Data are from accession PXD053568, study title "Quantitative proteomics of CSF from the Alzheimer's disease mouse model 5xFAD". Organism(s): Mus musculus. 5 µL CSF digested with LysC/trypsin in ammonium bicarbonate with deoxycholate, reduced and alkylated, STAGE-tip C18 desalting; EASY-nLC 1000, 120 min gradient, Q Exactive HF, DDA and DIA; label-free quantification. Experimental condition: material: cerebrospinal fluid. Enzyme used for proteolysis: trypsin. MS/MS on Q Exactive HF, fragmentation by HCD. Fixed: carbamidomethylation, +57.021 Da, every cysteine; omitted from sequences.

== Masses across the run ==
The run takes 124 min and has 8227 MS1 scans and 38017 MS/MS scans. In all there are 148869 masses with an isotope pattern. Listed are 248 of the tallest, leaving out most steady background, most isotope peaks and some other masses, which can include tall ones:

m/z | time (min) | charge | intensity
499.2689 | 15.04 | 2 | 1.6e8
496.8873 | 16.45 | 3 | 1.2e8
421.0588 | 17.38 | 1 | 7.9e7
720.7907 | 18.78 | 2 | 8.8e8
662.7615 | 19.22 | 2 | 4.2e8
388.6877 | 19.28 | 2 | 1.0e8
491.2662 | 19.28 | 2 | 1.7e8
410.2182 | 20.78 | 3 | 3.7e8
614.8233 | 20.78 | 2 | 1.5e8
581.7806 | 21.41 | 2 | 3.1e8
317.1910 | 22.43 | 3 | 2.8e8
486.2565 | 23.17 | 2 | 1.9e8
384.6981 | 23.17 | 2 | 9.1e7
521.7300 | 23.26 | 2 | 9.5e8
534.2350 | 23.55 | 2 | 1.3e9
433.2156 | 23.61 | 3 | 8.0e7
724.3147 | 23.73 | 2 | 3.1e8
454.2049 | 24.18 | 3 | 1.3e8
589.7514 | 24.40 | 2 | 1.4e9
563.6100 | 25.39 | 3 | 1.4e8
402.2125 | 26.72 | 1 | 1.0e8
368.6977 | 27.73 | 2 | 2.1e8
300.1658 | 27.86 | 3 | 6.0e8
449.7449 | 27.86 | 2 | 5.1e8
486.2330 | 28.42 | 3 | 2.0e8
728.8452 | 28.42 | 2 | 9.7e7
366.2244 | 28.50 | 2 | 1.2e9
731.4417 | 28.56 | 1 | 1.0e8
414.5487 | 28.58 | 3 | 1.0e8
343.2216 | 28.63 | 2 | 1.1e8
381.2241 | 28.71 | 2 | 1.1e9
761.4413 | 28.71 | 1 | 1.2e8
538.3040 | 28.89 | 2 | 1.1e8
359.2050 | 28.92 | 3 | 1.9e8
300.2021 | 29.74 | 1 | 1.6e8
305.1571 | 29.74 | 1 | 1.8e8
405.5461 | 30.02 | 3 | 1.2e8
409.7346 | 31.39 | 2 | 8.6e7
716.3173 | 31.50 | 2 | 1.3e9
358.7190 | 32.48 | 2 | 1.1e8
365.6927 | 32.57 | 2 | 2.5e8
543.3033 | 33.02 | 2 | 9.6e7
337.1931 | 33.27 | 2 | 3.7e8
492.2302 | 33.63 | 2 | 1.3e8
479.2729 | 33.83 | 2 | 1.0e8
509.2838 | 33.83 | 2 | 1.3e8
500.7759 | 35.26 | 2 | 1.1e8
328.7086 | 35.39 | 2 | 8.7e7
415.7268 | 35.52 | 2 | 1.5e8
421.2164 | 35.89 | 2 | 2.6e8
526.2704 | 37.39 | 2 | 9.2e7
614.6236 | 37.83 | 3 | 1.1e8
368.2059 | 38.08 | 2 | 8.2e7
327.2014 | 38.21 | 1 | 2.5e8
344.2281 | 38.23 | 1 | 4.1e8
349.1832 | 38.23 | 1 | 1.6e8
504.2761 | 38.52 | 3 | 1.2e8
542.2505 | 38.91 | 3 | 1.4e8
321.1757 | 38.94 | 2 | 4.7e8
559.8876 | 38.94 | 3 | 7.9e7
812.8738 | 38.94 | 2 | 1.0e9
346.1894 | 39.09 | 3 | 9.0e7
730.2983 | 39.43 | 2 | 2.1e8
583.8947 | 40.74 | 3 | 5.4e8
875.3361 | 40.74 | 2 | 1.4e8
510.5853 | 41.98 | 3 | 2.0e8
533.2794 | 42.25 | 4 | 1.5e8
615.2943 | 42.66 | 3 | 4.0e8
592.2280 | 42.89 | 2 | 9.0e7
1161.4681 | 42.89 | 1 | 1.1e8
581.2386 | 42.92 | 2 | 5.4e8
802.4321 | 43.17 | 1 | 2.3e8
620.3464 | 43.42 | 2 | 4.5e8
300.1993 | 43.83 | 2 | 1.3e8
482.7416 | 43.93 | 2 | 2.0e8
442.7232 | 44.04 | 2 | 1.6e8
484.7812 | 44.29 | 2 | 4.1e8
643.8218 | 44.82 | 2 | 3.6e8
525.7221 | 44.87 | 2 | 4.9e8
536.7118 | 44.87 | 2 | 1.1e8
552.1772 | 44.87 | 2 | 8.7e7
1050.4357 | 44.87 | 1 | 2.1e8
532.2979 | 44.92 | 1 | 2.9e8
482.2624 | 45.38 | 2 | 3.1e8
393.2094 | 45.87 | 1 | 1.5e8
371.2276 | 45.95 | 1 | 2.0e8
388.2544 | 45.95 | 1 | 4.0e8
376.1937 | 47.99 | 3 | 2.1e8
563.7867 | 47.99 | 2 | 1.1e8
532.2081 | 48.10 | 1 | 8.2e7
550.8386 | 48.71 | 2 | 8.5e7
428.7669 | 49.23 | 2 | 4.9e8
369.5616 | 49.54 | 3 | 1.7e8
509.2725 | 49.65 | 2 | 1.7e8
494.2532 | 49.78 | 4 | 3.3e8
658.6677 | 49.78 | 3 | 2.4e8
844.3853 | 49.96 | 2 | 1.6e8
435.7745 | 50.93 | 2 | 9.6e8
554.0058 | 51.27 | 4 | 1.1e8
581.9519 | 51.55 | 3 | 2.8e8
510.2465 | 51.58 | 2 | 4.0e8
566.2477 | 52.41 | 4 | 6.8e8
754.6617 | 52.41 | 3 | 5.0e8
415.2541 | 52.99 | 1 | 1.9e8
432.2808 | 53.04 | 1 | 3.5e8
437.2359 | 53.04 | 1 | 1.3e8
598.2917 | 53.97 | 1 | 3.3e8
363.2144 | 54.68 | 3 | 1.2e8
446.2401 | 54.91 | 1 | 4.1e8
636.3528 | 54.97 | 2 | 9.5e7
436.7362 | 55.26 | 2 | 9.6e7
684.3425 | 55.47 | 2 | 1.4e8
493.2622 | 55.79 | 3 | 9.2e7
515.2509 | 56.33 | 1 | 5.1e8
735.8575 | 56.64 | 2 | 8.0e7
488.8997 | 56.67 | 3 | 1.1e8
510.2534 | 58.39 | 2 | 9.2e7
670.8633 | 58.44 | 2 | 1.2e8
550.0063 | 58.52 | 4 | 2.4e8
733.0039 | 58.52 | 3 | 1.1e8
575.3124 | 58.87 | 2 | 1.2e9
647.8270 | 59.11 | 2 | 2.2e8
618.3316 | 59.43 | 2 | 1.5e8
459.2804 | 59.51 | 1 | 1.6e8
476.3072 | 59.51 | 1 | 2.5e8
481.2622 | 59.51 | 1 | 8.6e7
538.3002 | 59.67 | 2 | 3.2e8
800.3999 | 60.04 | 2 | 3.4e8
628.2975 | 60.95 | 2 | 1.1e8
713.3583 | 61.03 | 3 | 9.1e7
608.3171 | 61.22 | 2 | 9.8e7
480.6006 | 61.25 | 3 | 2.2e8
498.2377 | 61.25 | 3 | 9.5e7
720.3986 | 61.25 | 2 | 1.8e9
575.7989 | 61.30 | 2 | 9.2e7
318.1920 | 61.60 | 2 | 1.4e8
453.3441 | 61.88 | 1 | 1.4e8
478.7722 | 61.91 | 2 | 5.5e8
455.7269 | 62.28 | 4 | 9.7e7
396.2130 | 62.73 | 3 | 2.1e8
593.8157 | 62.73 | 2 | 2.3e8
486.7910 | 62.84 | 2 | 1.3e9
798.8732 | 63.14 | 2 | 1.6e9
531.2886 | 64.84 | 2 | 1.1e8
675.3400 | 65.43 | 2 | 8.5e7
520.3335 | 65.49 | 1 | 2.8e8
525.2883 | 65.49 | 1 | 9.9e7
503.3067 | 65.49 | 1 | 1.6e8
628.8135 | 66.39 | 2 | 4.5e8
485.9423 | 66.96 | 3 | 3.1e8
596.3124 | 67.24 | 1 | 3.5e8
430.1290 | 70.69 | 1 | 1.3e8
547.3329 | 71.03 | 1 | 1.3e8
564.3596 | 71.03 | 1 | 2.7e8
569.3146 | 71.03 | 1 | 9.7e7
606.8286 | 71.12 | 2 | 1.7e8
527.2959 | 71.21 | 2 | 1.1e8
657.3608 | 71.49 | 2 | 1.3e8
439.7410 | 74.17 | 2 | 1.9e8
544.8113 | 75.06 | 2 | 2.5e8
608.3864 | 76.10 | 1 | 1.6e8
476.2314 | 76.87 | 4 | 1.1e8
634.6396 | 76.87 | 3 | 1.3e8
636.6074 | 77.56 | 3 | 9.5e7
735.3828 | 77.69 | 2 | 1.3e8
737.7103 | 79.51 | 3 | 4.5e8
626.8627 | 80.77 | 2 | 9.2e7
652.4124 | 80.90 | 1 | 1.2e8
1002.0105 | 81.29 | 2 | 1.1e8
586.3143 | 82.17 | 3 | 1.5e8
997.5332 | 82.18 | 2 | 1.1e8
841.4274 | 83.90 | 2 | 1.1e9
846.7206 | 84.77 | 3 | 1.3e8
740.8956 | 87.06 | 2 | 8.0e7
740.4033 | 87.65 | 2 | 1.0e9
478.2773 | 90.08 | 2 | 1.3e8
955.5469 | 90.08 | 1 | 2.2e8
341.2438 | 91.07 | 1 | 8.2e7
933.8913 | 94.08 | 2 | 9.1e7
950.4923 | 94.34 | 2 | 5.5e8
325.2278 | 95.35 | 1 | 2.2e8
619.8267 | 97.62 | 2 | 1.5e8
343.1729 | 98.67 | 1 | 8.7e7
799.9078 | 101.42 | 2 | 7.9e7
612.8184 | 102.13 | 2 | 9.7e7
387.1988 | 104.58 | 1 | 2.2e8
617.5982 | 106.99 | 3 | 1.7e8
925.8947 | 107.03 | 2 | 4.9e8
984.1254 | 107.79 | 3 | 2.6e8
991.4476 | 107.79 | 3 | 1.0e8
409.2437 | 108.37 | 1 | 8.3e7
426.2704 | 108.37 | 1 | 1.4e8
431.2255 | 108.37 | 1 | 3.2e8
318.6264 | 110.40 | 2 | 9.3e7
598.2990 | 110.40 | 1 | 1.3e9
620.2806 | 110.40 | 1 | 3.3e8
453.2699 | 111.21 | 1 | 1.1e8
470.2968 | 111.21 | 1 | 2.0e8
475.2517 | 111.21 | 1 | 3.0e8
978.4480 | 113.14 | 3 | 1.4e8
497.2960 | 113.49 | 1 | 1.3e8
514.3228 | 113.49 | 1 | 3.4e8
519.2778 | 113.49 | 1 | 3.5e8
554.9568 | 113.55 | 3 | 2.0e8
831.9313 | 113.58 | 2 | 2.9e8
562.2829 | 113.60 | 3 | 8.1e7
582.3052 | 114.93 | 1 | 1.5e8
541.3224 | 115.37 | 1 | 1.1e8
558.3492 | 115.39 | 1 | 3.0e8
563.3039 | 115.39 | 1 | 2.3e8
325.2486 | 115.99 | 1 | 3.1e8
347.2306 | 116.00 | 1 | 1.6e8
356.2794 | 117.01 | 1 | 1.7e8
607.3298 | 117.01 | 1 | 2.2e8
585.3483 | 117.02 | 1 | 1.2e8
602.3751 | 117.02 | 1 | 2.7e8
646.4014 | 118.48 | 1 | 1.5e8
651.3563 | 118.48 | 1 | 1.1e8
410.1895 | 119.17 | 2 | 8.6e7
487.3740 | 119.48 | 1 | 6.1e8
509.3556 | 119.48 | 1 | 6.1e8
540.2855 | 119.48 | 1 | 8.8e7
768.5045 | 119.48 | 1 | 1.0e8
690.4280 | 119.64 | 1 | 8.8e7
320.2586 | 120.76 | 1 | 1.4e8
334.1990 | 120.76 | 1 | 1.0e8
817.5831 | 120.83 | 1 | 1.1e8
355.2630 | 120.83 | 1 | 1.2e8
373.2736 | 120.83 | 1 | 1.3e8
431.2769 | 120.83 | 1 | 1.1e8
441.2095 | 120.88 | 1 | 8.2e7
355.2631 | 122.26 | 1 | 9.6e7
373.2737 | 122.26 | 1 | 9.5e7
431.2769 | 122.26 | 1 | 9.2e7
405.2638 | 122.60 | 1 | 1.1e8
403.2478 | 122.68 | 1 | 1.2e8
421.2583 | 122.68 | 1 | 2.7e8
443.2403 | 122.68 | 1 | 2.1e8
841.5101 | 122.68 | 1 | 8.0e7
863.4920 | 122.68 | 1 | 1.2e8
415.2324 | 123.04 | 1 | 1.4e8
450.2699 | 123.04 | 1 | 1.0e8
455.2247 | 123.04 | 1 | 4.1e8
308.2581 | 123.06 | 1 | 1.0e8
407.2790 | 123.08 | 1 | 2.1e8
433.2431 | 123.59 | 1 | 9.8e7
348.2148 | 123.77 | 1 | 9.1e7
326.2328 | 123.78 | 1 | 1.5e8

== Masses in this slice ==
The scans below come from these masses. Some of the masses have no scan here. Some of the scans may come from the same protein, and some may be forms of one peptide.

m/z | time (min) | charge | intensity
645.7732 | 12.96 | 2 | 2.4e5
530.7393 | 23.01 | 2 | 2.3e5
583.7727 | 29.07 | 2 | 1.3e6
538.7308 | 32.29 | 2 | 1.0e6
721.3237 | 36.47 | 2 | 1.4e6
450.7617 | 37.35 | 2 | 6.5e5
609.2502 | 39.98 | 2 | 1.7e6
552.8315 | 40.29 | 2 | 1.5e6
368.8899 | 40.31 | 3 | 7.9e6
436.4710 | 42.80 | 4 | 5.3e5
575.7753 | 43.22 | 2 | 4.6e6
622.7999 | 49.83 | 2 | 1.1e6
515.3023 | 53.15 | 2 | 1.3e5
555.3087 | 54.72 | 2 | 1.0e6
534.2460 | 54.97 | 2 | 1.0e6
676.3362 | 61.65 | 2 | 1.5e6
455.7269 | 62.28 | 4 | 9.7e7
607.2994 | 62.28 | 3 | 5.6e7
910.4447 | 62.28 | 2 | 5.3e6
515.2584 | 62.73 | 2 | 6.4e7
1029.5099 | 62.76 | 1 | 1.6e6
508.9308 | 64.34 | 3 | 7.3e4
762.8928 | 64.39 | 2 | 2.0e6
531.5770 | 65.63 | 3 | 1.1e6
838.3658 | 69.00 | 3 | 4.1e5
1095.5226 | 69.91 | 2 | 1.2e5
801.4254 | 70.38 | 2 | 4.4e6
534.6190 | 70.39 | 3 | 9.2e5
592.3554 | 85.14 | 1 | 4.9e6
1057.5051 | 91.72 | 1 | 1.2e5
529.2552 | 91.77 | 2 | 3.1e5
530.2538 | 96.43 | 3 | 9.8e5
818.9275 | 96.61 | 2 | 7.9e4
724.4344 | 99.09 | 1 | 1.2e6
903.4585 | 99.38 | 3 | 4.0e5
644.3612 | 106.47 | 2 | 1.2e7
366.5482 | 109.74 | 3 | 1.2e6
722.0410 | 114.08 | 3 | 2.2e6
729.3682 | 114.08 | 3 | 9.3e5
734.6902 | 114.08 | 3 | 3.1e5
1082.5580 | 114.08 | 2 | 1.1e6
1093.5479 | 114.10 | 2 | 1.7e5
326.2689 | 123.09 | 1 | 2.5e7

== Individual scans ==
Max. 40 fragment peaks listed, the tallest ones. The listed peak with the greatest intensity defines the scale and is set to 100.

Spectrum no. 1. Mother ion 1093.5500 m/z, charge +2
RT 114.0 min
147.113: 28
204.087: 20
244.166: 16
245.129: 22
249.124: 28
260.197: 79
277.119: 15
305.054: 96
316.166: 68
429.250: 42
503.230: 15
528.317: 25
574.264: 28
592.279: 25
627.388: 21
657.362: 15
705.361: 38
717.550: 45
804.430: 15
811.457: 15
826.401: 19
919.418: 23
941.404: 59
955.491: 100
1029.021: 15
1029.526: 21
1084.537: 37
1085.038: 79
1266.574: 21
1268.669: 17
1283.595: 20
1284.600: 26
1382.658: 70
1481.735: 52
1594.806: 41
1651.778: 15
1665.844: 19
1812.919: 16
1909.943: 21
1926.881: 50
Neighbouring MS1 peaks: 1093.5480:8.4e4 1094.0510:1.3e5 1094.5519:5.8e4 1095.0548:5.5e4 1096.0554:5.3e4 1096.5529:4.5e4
Best match: EFPFALVVQTLPGTCEDLK with a sodium ion in place of a proton (+21.982 Da) (unlocalised)
How sure: 90%
Matched peaks:
y1 147.11
internal FP 245.13
a2 249.12
y2 260.20
b2 277.12
internal PFA 316.17
internal PFAL 429.25
b4-H2O 503.23
internal PFALV 528.32
b5-H2O 574.26
b5 592.28
internal PFALVV 627.39
b6 705.36
b7 804.43
y8 941.40
y17²⁺ 955.49
y18²⁺ 1029.02
y18²⁺ isotope 1029.53
prec-H2O²⁺ 1084.54
prec-NH3²⁺ 1085.04
y11-NH3 1266.57
y11 1283.60
y11 isotope 1284.60
y12 1382.66
y13 1481.74
y14 1594.81
y15 1665.84
y16 1812.92
b17 1926.88

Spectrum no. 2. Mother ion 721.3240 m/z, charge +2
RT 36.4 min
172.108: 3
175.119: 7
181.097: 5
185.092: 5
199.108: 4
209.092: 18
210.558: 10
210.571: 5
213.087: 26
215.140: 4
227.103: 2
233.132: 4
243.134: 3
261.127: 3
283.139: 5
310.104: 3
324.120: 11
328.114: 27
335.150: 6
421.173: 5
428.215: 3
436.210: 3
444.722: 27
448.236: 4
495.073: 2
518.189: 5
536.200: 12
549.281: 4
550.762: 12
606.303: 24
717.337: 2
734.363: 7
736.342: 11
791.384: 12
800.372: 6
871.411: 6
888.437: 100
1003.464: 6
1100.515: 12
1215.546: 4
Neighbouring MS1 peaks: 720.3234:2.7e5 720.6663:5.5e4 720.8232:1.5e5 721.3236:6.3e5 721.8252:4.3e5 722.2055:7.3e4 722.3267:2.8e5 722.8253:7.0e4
Best match: EPDPDPGQGTLCR
How sure: 99%
Matched peaks:
y1 175.12
internal PD-CO 185.09
a2 199.11
b2-H2O 209.09
internal PD 213.09
internal TL 215.14
b2 227.10
internal PGQ 283.14
b3-H2O 324.12
internal DPD 328.11
y2 335.15
b4-H2O 421.17
y8-NH3²⁺ 436.21
y8²⁺ 444.72
y3 448.24
b5-H2O 536.20
y4 549.28
y10²⁺ 550.76
y5 606.30
y6-NH3 717.34
y6 734.36
y7 791.38
y8-NH3 871.41
y8 888.44
y9 1003.46
y10 1100.52
y11 1215.55

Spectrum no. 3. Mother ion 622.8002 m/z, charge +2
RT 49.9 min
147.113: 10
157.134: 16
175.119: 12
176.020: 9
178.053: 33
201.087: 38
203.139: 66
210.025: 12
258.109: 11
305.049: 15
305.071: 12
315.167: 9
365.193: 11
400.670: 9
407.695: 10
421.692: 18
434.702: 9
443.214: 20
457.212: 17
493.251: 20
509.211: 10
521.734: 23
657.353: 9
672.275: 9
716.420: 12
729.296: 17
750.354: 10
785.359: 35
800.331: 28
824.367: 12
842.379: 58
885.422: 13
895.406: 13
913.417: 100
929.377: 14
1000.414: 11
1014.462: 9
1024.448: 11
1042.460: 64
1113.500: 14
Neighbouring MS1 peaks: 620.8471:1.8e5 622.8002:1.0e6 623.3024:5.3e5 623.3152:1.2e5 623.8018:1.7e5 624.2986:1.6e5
Best match: IGGHGAEYGAEAL
How sure: 99%
Matched peaks:
internal AE 201.09
y2 203.14
internal GAE 258.11
b4 365.19
b9²⁺ 421.69
b10²⁺ 457.21
b6 493.25
b11²⁺ 521.73
b8 785.36
b9-H2O 824.37
b9 842.38
a10 885.42
b10-H2O 895.41
b10 913.42
a11 1014.46
b11-H2O 1024.45
b11 1042.46
b12 1113.50

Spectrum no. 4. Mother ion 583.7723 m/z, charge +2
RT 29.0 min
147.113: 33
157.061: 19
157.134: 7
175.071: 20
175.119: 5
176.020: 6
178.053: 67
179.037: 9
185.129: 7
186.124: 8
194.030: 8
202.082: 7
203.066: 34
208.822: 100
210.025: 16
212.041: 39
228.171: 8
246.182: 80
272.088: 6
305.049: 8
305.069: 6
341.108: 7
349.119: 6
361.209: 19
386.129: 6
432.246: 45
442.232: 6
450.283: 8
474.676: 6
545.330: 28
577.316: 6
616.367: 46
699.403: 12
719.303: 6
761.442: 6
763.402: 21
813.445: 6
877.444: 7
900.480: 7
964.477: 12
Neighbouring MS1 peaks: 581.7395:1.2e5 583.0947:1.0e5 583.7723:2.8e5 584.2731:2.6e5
Best match: SDSNM[+15.9949]AIADVK
How sure: 99%
Matched peaks:
y1 147.11
internal AI-CO 157.13
a2 175.07
internal AI 185.13
internal SN 202.08
b2 203.07
y2-H2O 228.17
y2 246.18
b3-H2O 272.09
internal SNM[+15.9949] 349.12
y3 361.21
b4-H2O 386.13
y4 432.25
y5 545.33
y6 616.37
y7-CH4SO 699.40
y7 763.40
y8-CH4SO 813.45
y8 877.44
y9-CH4SO 900.48
y9 964.48

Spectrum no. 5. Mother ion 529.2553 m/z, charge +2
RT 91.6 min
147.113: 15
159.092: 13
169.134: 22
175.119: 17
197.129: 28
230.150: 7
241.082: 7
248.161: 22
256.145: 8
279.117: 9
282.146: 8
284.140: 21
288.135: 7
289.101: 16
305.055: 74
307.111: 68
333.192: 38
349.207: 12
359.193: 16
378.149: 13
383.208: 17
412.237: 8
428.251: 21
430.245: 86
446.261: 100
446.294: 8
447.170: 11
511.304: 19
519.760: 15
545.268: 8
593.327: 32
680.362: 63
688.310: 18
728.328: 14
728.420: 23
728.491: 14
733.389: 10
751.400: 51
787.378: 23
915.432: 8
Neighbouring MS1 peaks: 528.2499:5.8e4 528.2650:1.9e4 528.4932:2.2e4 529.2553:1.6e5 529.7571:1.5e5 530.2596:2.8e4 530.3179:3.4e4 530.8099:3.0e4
Best match: [+27.9949]-MFASFPTTK
How sure: 85%
Matched peaks:
y1 147.11
y2-H2O 230.15
y2 248.16
a2 279.12
b2-H2O 289.10
b2 307.11
y3 349.21
b3 378.15
y4-H2O 428.25
y4 446.26
b4-H2O 447.17
y5 593.33
y6 680.36
y7-H2O 733.39
y7 751.40

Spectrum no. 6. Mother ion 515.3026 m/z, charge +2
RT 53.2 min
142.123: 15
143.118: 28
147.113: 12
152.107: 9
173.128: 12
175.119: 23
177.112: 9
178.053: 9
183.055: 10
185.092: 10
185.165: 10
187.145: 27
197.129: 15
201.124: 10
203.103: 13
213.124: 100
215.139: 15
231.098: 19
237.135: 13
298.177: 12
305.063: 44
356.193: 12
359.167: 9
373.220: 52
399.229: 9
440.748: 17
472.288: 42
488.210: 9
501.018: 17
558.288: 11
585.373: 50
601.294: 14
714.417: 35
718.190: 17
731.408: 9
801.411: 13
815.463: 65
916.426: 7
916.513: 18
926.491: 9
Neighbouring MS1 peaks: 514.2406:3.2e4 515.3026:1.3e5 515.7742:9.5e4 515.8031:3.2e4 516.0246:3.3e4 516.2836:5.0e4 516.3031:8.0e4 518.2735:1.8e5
Best match: LTTELVPTR
How sure: 99%
Matched peaks:
y1 175.12
internal TT-H2O 185.09
a2 187.15
b2-H2O 197.13
internal TT 203.10
b2 215.14
internal TE 231.10
b3-H2O 298.18
y3-NH3 356.19
y3 373.22
y7-H2O²⁺ 399.23
y4 472.29
y5 585.37
y6 714.42
y7 815.46
y8 916.51

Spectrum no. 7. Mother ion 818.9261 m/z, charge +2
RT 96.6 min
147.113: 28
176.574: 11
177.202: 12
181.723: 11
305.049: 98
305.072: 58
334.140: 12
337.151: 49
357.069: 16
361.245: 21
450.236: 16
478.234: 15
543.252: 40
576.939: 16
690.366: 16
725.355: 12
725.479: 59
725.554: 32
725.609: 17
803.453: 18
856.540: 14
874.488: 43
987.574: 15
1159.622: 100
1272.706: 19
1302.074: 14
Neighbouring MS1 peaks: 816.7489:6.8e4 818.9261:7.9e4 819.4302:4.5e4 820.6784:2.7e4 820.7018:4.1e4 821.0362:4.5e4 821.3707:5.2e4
Best match: GSGYLGDIAIDDVTLK
How sure: 99%
Matched peaks:
y1 147.11
y3 361.25
a5 450.24
b5 478.23
y6 690.37
y7 803.45
y8 874.49
y9 987.57
y11 1159.62
y12 1272.71

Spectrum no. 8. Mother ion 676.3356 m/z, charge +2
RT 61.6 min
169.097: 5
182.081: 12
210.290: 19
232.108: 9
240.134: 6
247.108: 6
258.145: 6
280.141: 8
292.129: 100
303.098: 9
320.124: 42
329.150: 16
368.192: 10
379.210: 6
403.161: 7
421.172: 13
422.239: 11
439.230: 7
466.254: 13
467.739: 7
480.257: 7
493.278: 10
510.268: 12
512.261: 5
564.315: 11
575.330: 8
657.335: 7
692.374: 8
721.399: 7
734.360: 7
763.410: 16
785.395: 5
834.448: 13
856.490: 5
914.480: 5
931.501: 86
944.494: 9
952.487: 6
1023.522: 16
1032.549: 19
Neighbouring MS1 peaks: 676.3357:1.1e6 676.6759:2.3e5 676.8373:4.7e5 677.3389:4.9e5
Best match: AAHVTIQSSGAFY
How sure: 99%
Matched peaks:
y1 182.08
b3 280.14
y2 329.15
b4 379.21
b9-H2O²⁺ 439.23
b10-H2O²⁺ 467.74
b5 480.26
b11²⁺ 512.26
b6-H2O 575.33
b7 721.40
b10 952.49
b11 1023.52

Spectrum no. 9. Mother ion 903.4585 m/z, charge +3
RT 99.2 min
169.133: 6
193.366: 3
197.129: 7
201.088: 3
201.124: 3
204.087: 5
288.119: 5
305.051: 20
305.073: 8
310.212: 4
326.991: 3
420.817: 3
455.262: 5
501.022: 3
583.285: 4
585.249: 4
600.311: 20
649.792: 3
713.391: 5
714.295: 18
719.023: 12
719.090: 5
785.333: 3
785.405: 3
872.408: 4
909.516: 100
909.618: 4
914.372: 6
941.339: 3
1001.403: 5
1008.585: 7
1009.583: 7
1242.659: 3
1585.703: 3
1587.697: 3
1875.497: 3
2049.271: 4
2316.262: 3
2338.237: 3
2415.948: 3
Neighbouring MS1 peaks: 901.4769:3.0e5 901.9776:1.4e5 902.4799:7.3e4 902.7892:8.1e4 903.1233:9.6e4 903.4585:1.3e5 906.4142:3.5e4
Best match: AESPEAEAESPLSSEALVPVLPAQER as its M+2 isotope
How sure: 90%
Matched peaks:
internal VP-CO 169.13
internal VP 197.13
b2 201.09
internal LS 201.12
b3 288.12
internal LVP 310.21
y8²⁺ 455.26
y5-NH3 583.29
b6 585.25
y5 600.31
y6 713.39
b7 714.30
b8 785.33
y8 909.52
b9 914.37
b10 1001.40
y9 1008.59
y9 isotope 1009.58
b16 1585.70

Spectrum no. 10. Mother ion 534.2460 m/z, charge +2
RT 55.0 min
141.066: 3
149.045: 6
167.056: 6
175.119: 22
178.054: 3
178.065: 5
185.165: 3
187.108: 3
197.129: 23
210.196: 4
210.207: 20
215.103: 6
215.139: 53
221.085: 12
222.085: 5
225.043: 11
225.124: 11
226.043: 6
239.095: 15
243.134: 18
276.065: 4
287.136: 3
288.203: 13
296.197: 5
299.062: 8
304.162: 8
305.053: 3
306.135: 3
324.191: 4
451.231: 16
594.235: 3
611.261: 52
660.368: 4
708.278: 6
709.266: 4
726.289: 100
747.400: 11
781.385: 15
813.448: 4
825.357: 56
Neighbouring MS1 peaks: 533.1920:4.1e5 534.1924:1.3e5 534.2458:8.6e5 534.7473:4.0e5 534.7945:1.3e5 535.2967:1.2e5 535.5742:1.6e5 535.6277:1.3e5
Best match: ELVDCFER
How sure: 99%
Matched peaks:
y1 175.12
internal VD-CO 187.11
internal VD 215.10
a2 215.14
b2-H2O 225.12
b2 243.13
internal DC 276.07
y2-NH3 287.14
y2 304.16
y4²⁺ 306.14
b3-H2O 324.19
y3 451.23
y4-NH3 594.24
y4 611.26
y5-H2O 708.28
y5-NH3 709.27
y5 726.29
y6 825.36

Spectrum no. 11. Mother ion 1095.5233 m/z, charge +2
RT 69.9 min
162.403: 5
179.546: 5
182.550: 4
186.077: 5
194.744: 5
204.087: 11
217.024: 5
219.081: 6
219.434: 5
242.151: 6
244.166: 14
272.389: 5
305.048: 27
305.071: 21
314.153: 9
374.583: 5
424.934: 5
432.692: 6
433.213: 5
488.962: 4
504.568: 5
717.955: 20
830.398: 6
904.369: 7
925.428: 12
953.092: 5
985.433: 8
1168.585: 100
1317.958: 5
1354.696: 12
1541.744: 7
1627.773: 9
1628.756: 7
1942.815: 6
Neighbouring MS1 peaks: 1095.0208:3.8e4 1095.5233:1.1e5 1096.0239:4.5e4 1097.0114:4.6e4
Best match: MSLTESGESVPQIQEEAEPK as its M+1 isotope
How sure: 90%
Matched peaks:
b2 219.08
internal QI 242.15
y2 244.17
b3-H2O 314.15
b4 433.21
y7 830.40
b9-H2O 904.37
y10 1168.59
y12 1354.70
y15 1627.77

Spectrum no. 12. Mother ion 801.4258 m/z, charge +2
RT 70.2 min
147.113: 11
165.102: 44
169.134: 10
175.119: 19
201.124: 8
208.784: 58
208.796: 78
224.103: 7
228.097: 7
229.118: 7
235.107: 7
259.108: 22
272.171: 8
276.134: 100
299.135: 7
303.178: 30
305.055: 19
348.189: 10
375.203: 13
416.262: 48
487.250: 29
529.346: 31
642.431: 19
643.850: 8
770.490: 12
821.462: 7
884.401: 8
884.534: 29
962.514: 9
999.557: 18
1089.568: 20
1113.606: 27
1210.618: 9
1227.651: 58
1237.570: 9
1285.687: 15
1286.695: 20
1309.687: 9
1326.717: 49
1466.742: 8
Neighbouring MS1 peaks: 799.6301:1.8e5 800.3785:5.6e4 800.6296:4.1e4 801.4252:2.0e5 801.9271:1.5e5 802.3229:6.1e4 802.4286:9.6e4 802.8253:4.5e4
Best match: FQVNNDNQLLLQR
How sure: 99%
Matched peaks:
y1 175.12
b2-NH3 259.11
b2 276.13
y2 303.18
b3 375.20
y3 416.26
y4 529.35
y5 642.43
y6 770.49
y7 884.53
y8 999.56
y9 1113.61
y10-NH3 1210.62
y10 1227.65
y11-NH3 1309.69
y11 1326.72

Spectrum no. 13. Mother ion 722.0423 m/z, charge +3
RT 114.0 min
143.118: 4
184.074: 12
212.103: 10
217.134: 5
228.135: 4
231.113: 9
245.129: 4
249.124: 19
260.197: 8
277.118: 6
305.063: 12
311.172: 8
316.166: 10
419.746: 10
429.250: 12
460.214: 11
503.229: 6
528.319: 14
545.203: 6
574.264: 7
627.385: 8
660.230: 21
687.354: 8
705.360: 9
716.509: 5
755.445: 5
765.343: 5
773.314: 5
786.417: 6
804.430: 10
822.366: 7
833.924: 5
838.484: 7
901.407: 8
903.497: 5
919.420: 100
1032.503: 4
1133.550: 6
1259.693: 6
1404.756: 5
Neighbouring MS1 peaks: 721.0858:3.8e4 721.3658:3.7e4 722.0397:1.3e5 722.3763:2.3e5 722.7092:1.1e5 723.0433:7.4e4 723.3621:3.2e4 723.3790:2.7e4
Against scan 1, the neutral mass is about 21.98 Da lighter. Shared peaks include scan 1's b2, b6, b7 and y2. Moved by the same mass: scan 1's y8 to 919.42.
Best match: EFPFALVVQTLPGTCEDLK
How sure: 99%
Matched peaks:
internal FP-CO 217.13
internal VQ 228.14
internal FP 245.13
a2 249.12
y2 260.20
b2 277.12
internal PFA 316.17
internal PFAL 429.25
y8²⁺ 460.21
b4-H2O 503.23
internal PFALV 528.32
internal PGTCE 545.20
b5-H2O 574.26
internal PFALVV 627.39
internal PGTCED 660.23
b6-H2O 687.35
b6 705.36
y6 765.34
b7-H2O 786.42
b7 804.43
y7 822.37
y8-H2O 901.41
b8 903.50
y8 919.42
y9 1032.50
y10 1133.55

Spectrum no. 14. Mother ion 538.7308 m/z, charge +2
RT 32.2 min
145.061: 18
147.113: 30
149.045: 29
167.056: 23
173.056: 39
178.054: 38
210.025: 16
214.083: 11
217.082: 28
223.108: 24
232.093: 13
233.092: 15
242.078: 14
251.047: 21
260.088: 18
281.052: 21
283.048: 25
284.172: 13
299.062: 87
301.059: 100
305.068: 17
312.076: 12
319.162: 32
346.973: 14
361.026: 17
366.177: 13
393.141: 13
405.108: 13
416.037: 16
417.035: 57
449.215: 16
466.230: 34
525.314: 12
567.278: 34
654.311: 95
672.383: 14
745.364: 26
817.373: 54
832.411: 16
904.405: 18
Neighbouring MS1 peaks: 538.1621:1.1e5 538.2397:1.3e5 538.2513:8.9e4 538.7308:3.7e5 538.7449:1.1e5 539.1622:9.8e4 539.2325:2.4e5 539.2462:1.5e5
Best match: DGSYSTFGDK
How sure: 99%
Matched peaks:
a2 145.06
y1 147.11
b2 173.06
a3 232.09
b3-H2O 242.08
b3 260.09
y3 319.16
y4 466.23
y5 567.28
y6 654.31
y7 817.37
y8 904.41

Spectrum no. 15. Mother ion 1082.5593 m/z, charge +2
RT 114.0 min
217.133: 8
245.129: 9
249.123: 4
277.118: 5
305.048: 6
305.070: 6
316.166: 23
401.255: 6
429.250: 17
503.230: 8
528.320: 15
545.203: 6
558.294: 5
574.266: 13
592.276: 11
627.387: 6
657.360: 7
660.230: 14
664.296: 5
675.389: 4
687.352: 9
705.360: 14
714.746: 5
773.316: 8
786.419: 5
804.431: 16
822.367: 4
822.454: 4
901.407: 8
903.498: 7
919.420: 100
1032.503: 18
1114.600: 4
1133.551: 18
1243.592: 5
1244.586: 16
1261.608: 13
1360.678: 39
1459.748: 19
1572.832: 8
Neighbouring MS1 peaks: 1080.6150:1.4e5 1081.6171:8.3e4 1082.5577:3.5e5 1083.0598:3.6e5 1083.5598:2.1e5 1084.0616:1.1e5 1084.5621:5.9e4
The same neutral mass as scan 13, in a different charge state and at about the same time. Recurring here: scan 13's b2, b6, b7, b8, y7, y8, y9 and y10.
Best match: EFPFALVVQTLPGTCEDLK
How sure: 99%
Matched peaks:
internal FP-CO 217.13
internal FP 245.13
a2 249.12
b2 277.12
internal PFA 316.17
internal PFAL 429.25
b4-H2O 503.23
internal PFALV 528.32
internal PGTCE 545.20
b5-H2O 574.27
b5 592.28
internal PFALVV 627.39
internal PGTCED 660.23
y5 664.30
b6-H2O 687.35
b6 705.36
b7-H2O 786.42
b7 804.43
y7 822.37
y8-H2O 901.41
b8 903.50
y8 919.42
y9 1032.50
b10-H2O 1114.60
y10 1133.55
y11-H2O 1243.59
y11-NH3 1244.59
y11 1261.61
y12 1360.68
y13 1459.75
y14 1572.83

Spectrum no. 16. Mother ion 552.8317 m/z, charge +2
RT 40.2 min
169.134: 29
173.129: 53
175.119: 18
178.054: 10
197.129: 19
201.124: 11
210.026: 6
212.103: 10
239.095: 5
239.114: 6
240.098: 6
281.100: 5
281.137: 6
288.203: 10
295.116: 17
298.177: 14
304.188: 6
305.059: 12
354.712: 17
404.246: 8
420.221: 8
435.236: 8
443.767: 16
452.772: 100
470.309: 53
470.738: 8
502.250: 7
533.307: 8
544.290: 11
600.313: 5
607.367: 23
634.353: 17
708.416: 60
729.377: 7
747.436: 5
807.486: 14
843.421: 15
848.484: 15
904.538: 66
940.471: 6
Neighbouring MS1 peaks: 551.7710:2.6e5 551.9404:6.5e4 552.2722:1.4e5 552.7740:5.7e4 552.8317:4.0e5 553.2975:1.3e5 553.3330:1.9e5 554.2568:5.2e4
Best match: SLPVTHPVVR
How sure: 99%
Matched peaks:
internal PV-CO 169.13
a2 173.13
y1 175.12
internal PV 197.13
b2 201.12
internal TH 239.11
b3 298.18
y5²⁺ 304.19
y6²⁺ 354.71
y7²⁺ 404.25
internal PVTH 435.24
y8-H2O²⁺ 443.77
y8²⁺ 452.77
y4 470.31
y5 607.37
y6 708.42
y7 807.49
y8 904.54

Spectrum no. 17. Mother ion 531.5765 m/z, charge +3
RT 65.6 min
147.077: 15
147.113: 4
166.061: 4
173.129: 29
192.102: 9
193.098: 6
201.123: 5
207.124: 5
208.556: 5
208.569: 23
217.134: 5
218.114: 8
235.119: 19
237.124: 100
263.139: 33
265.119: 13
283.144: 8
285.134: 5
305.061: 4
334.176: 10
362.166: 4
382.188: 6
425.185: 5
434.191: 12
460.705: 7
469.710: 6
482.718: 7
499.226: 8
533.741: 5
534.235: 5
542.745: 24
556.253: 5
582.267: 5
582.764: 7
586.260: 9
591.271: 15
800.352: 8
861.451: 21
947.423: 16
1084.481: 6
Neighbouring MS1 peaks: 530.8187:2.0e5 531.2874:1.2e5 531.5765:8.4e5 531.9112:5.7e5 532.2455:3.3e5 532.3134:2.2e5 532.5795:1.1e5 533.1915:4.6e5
Best match: TYFPHFDVSHGSAQ
How sure: 99%
Matched peaks:
y1 147.08
internal PH-CO 207.12
y2 218.11
internal PH 235.12
a2 237.12
b2 265.12
internal HF 285.13
y4 362.17
internal FPH 382.19
y5 499.23
y10-H2O²⁺ 533.74
y10-NH3²⁺ 534.24
y10²⁺ 542.75
y11-H2O²⁺ 582.27
y11-H2O²⁺ isotope 582.76
y6 586.26
y11²⁺ 591.27
y8 800.35
y9 947.42
y10 1084.48

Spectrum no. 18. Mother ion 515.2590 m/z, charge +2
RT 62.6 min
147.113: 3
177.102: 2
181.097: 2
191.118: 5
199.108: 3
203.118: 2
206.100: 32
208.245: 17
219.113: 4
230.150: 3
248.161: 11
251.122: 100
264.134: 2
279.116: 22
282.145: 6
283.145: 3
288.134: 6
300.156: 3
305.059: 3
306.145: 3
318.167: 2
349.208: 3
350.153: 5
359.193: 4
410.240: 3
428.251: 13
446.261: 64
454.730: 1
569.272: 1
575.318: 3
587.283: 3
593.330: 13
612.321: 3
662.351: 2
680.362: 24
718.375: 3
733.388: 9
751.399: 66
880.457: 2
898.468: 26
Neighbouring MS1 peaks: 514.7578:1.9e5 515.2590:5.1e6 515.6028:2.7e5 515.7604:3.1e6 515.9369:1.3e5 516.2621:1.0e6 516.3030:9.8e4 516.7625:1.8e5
Compared with scan 5, the neutral mass is about 27.99 Da lighter. The peaks in common include scan 5's y1, y2, y3, y4, y5, y6 and y7. Shifted by that mass: scan 5's b2 to 279.12, b3 to 350.15.
Best match: MFASFPTTK
How sure: 99%
Matched peaks:
y1 147.11
internal PT-H2O 181.10
internal FA-CO 191.12
internal PT 199.11
internal FA 219.11
y2-H2O 230.15
y2 248.16
a2 251.12
b2 279.12
internal PTT-H2O 282.15
internal FAS-H2O 288.13
internal PTT 300.16
internal FAS 306.15
y3 349.21
b3 350.15
y4-H2O 428.25
y4 446.26
y5-H2O 575.32
y5 593.33
y6-H2O 662.35
y6 680.36
y7-H2O 733.39
y7 751.40
y8-H2O 880.46
y8 898.47

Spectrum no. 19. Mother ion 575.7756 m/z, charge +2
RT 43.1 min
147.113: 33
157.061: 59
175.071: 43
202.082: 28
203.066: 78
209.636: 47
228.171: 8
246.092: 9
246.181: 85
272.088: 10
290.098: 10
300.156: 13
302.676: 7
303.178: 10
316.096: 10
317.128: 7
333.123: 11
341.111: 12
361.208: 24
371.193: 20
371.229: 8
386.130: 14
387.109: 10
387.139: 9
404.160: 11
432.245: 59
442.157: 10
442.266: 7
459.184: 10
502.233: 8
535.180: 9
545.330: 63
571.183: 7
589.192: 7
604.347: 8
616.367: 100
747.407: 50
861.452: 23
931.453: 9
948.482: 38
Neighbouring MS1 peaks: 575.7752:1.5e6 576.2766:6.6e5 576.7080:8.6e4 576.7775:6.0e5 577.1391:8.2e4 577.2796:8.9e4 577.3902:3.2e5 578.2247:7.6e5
Compared with scan 4, this peptide measures about 15.99 Da lighter. Recurring here: scan 4's b2, y1, y2, y3, y4, y5 and y6. Moved by the same mass: that scan's y7 to 747.41, y8 to 861.45, y9 to 948.48.
Best match: SDSNMAIADVK
How sure: 99%
Matched peaks:
y1 147.11
a2 175.07
internal SN 202.08
b2 203.07
y2-H2O 228.17
internal NM 246.09
y2 246.18
b3-H2O 272.09
b3 290.10
internal IAD 300.16
internal NMA 317.13
internal SNM 333.12
y3 361.21
internal AIAD 371.19
b4-H2O 386.13
internal SNMA 404.16
y4 432.25
b5 535.18
y5 545.33
b6-NH3 589.19
y6 616.37
y7 747.41
y8 861.45
y9-NH3 931.45
y9 948.48

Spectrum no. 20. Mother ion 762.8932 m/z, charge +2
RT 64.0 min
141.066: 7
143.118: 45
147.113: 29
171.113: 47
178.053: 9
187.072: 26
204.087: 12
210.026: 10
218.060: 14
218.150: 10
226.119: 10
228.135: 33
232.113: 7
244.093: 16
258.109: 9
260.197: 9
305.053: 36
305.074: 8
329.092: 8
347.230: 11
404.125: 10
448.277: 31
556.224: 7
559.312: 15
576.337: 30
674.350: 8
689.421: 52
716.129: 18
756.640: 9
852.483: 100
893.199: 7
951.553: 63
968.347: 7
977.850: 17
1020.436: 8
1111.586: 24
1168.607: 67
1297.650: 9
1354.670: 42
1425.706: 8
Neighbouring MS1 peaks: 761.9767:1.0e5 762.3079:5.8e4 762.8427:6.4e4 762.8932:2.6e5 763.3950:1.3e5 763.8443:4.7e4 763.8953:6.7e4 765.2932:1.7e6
Best match: VAGEGCVYLQTSLK
How sure: 99%
Matched peaks:
a2 143.12
y1 147.11
b2 171.11
internal GE 187.07
internal GC 218.06
b3 228.14
internal GEG 244.09
internal AGE 258.11
y2 260.20
y3 347.23
internal GEGC 404.13
y4 448.28
b6-H2O 556.22
y5-NH3 559.31
y5 576.34
y6 689.42
y7 852.48
y8 951.55
y9 1111.59
y10 1168.61
y11 1297.65
y12 1354.67
y13 1425.71

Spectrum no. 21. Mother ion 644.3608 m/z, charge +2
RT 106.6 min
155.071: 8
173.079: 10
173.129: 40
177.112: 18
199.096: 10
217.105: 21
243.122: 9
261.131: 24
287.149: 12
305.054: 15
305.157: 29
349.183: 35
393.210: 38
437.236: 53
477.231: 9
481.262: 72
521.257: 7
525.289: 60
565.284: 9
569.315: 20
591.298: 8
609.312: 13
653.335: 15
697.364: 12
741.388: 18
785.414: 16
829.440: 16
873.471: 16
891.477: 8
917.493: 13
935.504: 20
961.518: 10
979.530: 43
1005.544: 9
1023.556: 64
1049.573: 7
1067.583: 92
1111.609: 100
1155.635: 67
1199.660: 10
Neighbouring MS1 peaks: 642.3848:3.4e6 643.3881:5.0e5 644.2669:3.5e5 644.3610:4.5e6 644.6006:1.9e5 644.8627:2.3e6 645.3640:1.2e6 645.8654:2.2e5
Best match: unidentified

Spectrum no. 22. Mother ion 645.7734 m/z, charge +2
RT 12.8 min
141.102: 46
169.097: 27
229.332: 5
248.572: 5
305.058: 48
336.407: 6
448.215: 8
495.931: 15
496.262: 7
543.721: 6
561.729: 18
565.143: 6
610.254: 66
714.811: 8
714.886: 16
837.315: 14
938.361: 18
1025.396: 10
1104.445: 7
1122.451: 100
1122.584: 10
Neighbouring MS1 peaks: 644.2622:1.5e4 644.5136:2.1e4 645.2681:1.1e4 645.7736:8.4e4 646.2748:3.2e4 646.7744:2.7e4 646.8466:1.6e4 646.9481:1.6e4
Best match: APPSTGGCDESGR
How sure: 99%
Matched peaks:
a2 141.10
b2 169.10
y4 448.22
y11²⁺ 561.73
y12²⁺ 610.25
y8 837.32
y9 938.36
y10 1025.40
y11-H2O 1104.45
y11 1122.45

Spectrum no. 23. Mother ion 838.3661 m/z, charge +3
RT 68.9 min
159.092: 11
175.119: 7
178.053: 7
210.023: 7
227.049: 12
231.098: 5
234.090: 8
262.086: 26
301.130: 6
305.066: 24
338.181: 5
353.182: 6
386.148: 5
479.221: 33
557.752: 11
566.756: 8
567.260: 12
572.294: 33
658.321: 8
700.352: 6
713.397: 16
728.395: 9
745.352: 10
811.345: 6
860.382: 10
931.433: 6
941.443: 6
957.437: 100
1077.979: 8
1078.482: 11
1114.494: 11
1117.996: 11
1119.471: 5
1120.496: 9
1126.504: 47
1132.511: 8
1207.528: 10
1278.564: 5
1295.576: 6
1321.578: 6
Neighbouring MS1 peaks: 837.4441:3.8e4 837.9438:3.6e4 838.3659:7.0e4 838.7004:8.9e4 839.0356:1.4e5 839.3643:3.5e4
Best match: TCPPGTFSASWNSYPCQPHYR
How sure: 99%
Matched peaks:
imm W 159.09
y1 175.12
a2 234.09
b2 262.09
internal WN 301.13
y2 338.18
internal PPGT 353.18
internal PCQ 386.15
y7²⁺ 479.22
y4 572.29
y5 700.35
y6 860.38
y7 957.44
y18²⁺ 1077.98
y18²⁺ isotope 1078.48
y19-NH3²⁺ 1118.00
y8 1120.50
y19²⁺ 1126.50
y9 1207.53
y10 1321.58

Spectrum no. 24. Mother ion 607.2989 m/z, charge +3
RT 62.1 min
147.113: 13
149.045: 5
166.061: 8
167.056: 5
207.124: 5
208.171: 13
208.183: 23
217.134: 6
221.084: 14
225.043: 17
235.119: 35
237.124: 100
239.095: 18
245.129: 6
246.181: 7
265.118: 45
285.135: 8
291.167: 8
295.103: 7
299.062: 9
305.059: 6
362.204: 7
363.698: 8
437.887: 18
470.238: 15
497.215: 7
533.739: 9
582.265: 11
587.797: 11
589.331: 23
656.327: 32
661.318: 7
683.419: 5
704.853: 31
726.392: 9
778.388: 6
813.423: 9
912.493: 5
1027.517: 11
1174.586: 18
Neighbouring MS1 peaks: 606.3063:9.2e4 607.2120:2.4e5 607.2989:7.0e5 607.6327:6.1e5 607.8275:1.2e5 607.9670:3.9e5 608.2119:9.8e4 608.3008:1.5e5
Compared with scan 17, this peptide measures about 227.17 Da heavier. Shared peaks include scan 17's b2. Moved by the same mass: scan 17's y4 to 589.33 (y6 here), y5 to 726.39 (y7 here), y6 to 813.42 (y8 here), y8 to 1027.52 (y10 here), y9 to 1174.59 (y11 here).
Best match: TYFPHFDVSHGSAQVK
How sure: 99%
Matched peaks:
y1 147.11
internal PH-CO 207.12
internal FP-CO 217.13
internal PH 235.12
a2 237.12
internal FP 245.13
y2 246.18
b2 265.12
internal HF 285.14
y7²⁺ 363.70
y13³⁺ 470.24
internal PHFD 497.22
y11²⁺ 587.80
y6 589.33
y12²⁺ 656.33
y13²⁺ 704.85
y7 726.39
y14²⁺ 778.39
y8 813.42
y9 912.49
y10 1027.52
y11 1174.59

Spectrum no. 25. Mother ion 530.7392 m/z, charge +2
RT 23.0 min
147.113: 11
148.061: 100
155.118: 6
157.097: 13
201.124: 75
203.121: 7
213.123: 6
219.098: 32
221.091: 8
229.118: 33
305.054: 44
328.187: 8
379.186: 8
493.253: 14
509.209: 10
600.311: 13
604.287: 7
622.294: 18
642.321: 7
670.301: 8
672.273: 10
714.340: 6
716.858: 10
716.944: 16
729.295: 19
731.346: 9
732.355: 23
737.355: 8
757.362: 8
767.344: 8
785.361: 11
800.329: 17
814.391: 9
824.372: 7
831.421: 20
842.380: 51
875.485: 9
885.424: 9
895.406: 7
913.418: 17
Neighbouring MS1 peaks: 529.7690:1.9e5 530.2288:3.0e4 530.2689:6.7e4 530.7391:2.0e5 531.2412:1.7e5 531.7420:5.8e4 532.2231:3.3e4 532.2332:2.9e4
Relative to scan 3, this peptide measures about 184.12 Da lighter. Shared peaks include scan 3's b6, b8, b9 and b10.
Best match: IGGHGAEYGAE
How sure: 99%
Matched peaks:
y1 148.06
y2 219.10
b6 493.25
b7-H2O 604.29
b7 622.29
a8 757.36
b8-H2O 767.34
b8 785.36
a9 814.39
b9-H2O 824.37
b9 842.38
a10 885.42
b10-H2O 895.41
b10 913.42

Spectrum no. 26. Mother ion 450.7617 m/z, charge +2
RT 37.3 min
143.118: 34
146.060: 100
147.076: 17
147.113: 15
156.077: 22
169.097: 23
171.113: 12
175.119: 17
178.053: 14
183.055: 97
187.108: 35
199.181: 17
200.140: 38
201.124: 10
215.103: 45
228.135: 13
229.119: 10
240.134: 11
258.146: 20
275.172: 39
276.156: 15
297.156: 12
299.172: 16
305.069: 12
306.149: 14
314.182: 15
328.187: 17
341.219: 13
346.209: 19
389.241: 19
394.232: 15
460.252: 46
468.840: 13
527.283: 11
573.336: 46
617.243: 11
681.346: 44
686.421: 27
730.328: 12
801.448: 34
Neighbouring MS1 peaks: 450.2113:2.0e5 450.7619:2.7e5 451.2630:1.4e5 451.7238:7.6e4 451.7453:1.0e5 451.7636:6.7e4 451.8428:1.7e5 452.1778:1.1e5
Best match: VDIINAKQ
How sure: 99%
Matched peaks:
y1 147.08
a2 187.11
b2 215.10
y2-NH3 258.15
y2 275.17
internal INA 299.17
internal NAK 314.18
b3 328.19
internal IIN 341.22
y3 346.21
y4 460.25
y5 573.34
y6 686.42
y7 801.45

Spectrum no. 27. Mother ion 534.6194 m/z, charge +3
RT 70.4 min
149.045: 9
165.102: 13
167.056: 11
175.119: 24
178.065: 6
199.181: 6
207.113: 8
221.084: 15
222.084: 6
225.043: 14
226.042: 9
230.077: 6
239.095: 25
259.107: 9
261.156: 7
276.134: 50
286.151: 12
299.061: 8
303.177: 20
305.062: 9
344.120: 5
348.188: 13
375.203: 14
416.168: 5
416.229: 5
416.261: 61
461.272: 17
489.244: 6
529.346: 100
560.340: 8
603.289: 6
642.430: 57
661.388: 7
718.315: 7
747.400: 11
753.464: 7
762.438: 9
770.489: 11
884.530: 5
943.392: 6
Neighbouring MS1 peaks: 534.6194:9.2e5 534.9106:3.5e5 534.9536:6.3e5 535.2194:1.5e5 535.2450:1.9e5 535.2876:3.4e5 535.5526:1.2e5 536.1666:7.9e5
Same neutral mass as scan 12, in a different charge state and at about the same time. The peaks in common include scan 12's b3, y1, y2, y3, y4, y5, y6 and y7.
Best match: FQVNNDNQLLLQR
How sure: 99%
Matched peaks:
y1 175.12
internal ND 230.08
b2-NH3 259.11
b2 276.13
y2-NH3 286.15
y2 303.18
internal NND 344.12
b3 375.20
y3 416.26
b4 489.24
y4 529.35
b5 603.29
y5 642.43
b6 718.32
y6-NH3 753.46
y6 770.49
y7 884.53
b8-NH3 943.39

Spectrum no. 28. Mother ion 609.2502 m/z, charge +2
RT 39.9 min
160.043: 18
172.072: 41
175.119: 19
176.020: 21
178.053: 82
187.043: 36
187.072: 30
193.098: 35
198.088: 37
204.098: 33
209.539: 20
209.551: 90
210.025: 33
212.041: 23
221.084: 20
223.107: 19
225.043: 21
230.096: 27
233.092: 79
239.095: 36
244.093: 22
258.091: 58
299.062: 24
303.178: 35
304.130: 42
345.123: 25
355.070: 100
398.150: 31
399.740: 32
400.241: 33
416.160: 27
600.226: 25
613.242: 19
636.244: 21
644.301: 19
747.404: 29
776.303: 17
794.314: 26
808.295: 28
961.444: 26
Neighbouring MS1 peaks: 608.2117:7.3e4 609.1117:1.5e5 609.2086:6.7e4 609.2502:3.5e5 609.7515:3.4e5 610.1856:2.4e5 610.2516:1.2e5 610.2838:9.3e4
Best match: YSAPCSAGYGNA
How sure: 60%
Matched peaks:
y2-NH3 187.07
y2 204.10
a2 223.11
b2-H2O 233.09
y3-NH3 244.09
b3-H2O 304.13
b8-H2O 776.30
b8 794.31

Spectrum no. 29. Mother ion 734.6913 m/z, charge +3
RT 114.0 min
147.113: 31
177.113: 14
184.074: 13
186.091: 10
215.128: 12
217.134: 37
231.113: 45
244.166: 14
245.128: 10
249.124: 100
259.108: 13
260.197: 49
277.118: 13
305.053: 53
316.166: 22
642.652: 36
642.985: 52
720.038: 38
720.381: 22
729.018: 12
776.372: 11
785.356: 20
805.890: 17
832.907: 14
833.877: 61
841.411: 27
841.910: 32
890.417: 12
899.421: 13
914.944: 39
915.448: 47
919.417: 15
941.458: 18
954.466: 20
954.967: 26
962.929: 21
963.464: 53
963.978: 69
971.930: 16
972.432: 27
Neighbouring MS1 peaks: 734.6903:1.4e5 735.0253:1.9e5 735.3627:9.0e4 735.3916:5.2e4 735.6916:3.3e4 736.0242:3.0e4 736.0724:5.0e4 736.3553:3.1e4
Best match: no peptide assigned

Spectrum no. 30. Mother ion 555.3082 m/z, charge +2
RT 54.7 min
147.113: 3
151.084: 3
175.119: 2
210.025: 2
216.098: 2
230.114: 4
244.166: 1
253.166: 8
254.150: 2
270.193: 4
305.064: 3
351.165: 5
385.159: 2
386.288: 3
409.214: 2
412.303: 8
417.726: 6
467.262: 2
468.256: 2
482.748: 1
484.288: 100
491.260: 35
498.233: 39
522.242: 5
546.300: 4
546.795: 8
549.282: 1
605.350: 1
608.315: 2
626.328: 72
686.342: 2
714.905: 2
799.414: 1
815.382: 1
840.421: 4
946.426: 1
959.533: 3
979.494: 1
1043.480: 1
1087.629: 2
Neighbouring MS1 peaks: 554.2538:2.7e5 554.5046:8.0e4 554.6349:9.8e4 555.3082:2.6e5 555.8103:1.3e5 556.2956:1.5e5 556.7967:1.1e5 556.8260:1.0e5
Best match: no confident match

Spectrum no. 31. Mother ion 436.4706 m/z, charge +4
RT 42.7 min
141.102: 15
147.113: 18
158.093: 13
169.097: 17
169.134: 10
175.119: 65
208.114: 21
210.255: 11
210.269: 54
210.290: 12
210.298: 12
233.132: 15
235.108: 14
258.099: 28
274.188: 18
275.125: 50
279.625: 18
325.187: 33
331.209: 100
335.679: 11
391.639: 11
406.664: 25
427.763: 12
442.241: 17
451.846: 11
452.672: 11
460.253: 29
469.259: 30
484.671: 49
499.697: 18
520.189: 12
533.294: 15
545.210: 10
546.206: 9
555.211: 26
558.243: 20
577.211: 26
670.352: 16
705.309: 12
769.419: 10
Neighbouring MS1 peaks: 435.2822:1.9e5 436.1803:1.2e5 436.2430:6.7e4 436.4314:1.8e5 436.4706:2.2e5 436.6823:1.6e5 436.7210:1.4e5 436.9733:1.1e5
Best match: HHPADFTPAVHASLDK
How sure: 99%
Matched peaks:
y1 147.11
b2 275.13
b5²⁺ 279.63
y6²⁺ 335.68
y9-H2O²⁺ 460.25
y9²⁺ 469.26
y5 533.29
b5 558.24
y6 670.35
b6 705.31
y7 769.42

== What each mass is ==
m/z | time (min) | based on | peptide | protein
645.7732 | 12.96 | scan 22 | APPSTGGCDESGR | Relt
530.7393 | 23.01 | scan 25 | IGGHGAEYGAE | Hba (or a close relative)
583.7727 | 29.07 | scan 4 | SDSNM[+15.9949]AIADVK | A2m
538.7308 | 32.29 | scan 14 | DGSYSTFGDK | A2m
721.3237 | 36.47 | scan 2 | EPDPDPGQGTLCR | Relt
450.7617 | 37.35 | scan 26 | VDIINAKQ | Tpi1
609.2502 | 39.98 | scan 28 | YSAPCSAGYGNA (uncertain) | A2m, if the peptide is right
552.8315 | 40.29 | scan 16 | SLPVTHPVVR | A2m
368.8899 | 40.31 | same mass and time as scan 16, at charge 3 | SLPVTHPVVR | A2m
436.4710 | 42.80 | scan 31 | HHPADFTPAVHASLDK | Hba (or a close relative)
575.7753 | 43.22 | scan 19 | SDSNMAIADVK | A2m
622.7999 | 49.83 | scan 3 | IGGHGAEYGAEAL | Hba (or a close relative)
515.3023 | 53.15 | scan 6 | LTTELVPTR | A2m
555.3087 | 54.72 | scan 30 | unlabelled | -
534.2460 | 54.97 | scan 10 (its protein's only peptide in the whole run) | ELVDCFER | Cxcl16 (rests on one peptide)
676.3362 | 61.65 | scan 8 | AAHVTIQSSGAFY | A2m
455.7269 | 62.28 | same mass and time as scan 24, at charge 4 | TYFPHFDVSHGSAQVK | Hba (or a close relative)
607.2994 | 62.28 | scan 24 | TYFPHFDVSHGSAQVK | Hba (or a close relative)
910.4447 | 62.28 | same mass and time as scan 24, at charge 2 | TYFPHFDVSHGSAQVK | Hba (or a close relative)
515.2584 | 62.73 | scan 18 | MFASFPTTK | Hba (or a close relative)
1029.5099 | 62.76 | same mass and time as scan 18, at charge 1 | MFASFPTTK | Hba (or a close relative)
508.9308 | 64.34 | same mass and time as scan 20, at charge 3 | VAGEGCVYLQTSLK | A2m
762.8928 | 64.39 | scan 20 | VAGEGCVYLQTSLK | A2m
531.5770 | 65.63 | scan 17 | TYFPHFDVSHGSAQ | Hba (or a close relative)
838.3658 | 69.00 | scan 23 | TCPPGTFSASWNSYPCQPHYR | Relt
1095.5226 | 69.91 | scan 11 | MSLTESGESVPQIQEEAEPK as its M+1 isotope | Pi16
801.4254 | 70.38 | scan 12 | FQVNNDNQLLLQR | A2m
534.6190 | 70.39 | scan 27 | FQVNNDNQLLLQR | A2m
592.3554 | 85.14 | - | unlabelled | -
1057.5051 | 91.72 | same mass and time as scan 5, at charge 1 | [+27.9949]-MFASFPTTK | Hba (or a close relative)
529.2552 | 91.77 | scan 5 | [+27.9949]-MFASFPTTK | Hba (or a close relative)
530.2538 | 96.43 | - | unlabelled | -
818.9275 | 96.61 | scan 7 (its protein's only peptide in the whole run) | GSGYLGDIAIDDVTLK | Mdga1 (rests on one peptide)
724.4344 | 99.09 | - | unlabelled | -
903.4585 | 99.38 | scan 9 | AESPEAEAESPLSSEALVPVLPAQER as its M+2 isotope | Pi16
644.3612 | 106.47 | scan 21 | unlabelled | -
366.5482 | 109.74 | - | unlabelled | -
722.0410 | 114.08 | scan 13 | EFPFALVVQTLPGTCEDLK | A2m
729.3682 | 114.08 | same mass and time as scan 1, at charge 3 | EFPFALVVQTLPGTCEDLK, carrying a sodium ion in place of a proton (+21.982 Da) at an undetermined site | A2m
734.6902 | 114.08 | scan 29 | unlabelled | -
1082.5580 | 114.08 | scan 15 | EFPFALVVQTLPGTCEDLK | A2m
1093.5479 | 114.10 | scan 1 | EFPFALVVQTLPGTCEDLK, carrying a sodium ion in place of a proton (+21.982 Da) at an undetermined site | A2m
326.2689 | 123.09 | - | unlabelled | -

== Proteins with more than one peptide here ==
- Scans 1, 4, 6, 8, 12, 13, 14, 15, 16, 19, 20 and 27: 8 peptides of Alpha-2-macroglobulin-P (A2m, Q6GQT1). These scans cover residues 1022-1031, 1113-1122, 1217-1225, 1275-1287, 1290-1302, 1316-1329, 1338-1356 and 1374-1384 of its 1474 residues. Scan 28 may belong here too.
- Scans 2, 22 and 23: 3 peptides of Tumor necrosis factor receptor superfamily member 19L (Relt, Q8BX43). These scans cover residues 44-77 and 121-133 of its 436 residues.
- Scans 3, 5, 17, 18, 24, 25 and 31: 6 peptides of Hemoglobin subunit alpha (Hba, P01942). These scans cover residues 18-30, 33-57 and 113-128 of its 142 residues.
- Scans 9 and 11: 2 peptides of Peptidase inhibitor 16 (Pi16, Q9ET66). These scans cover residues 342-361 and 395-420 of its 498 residues.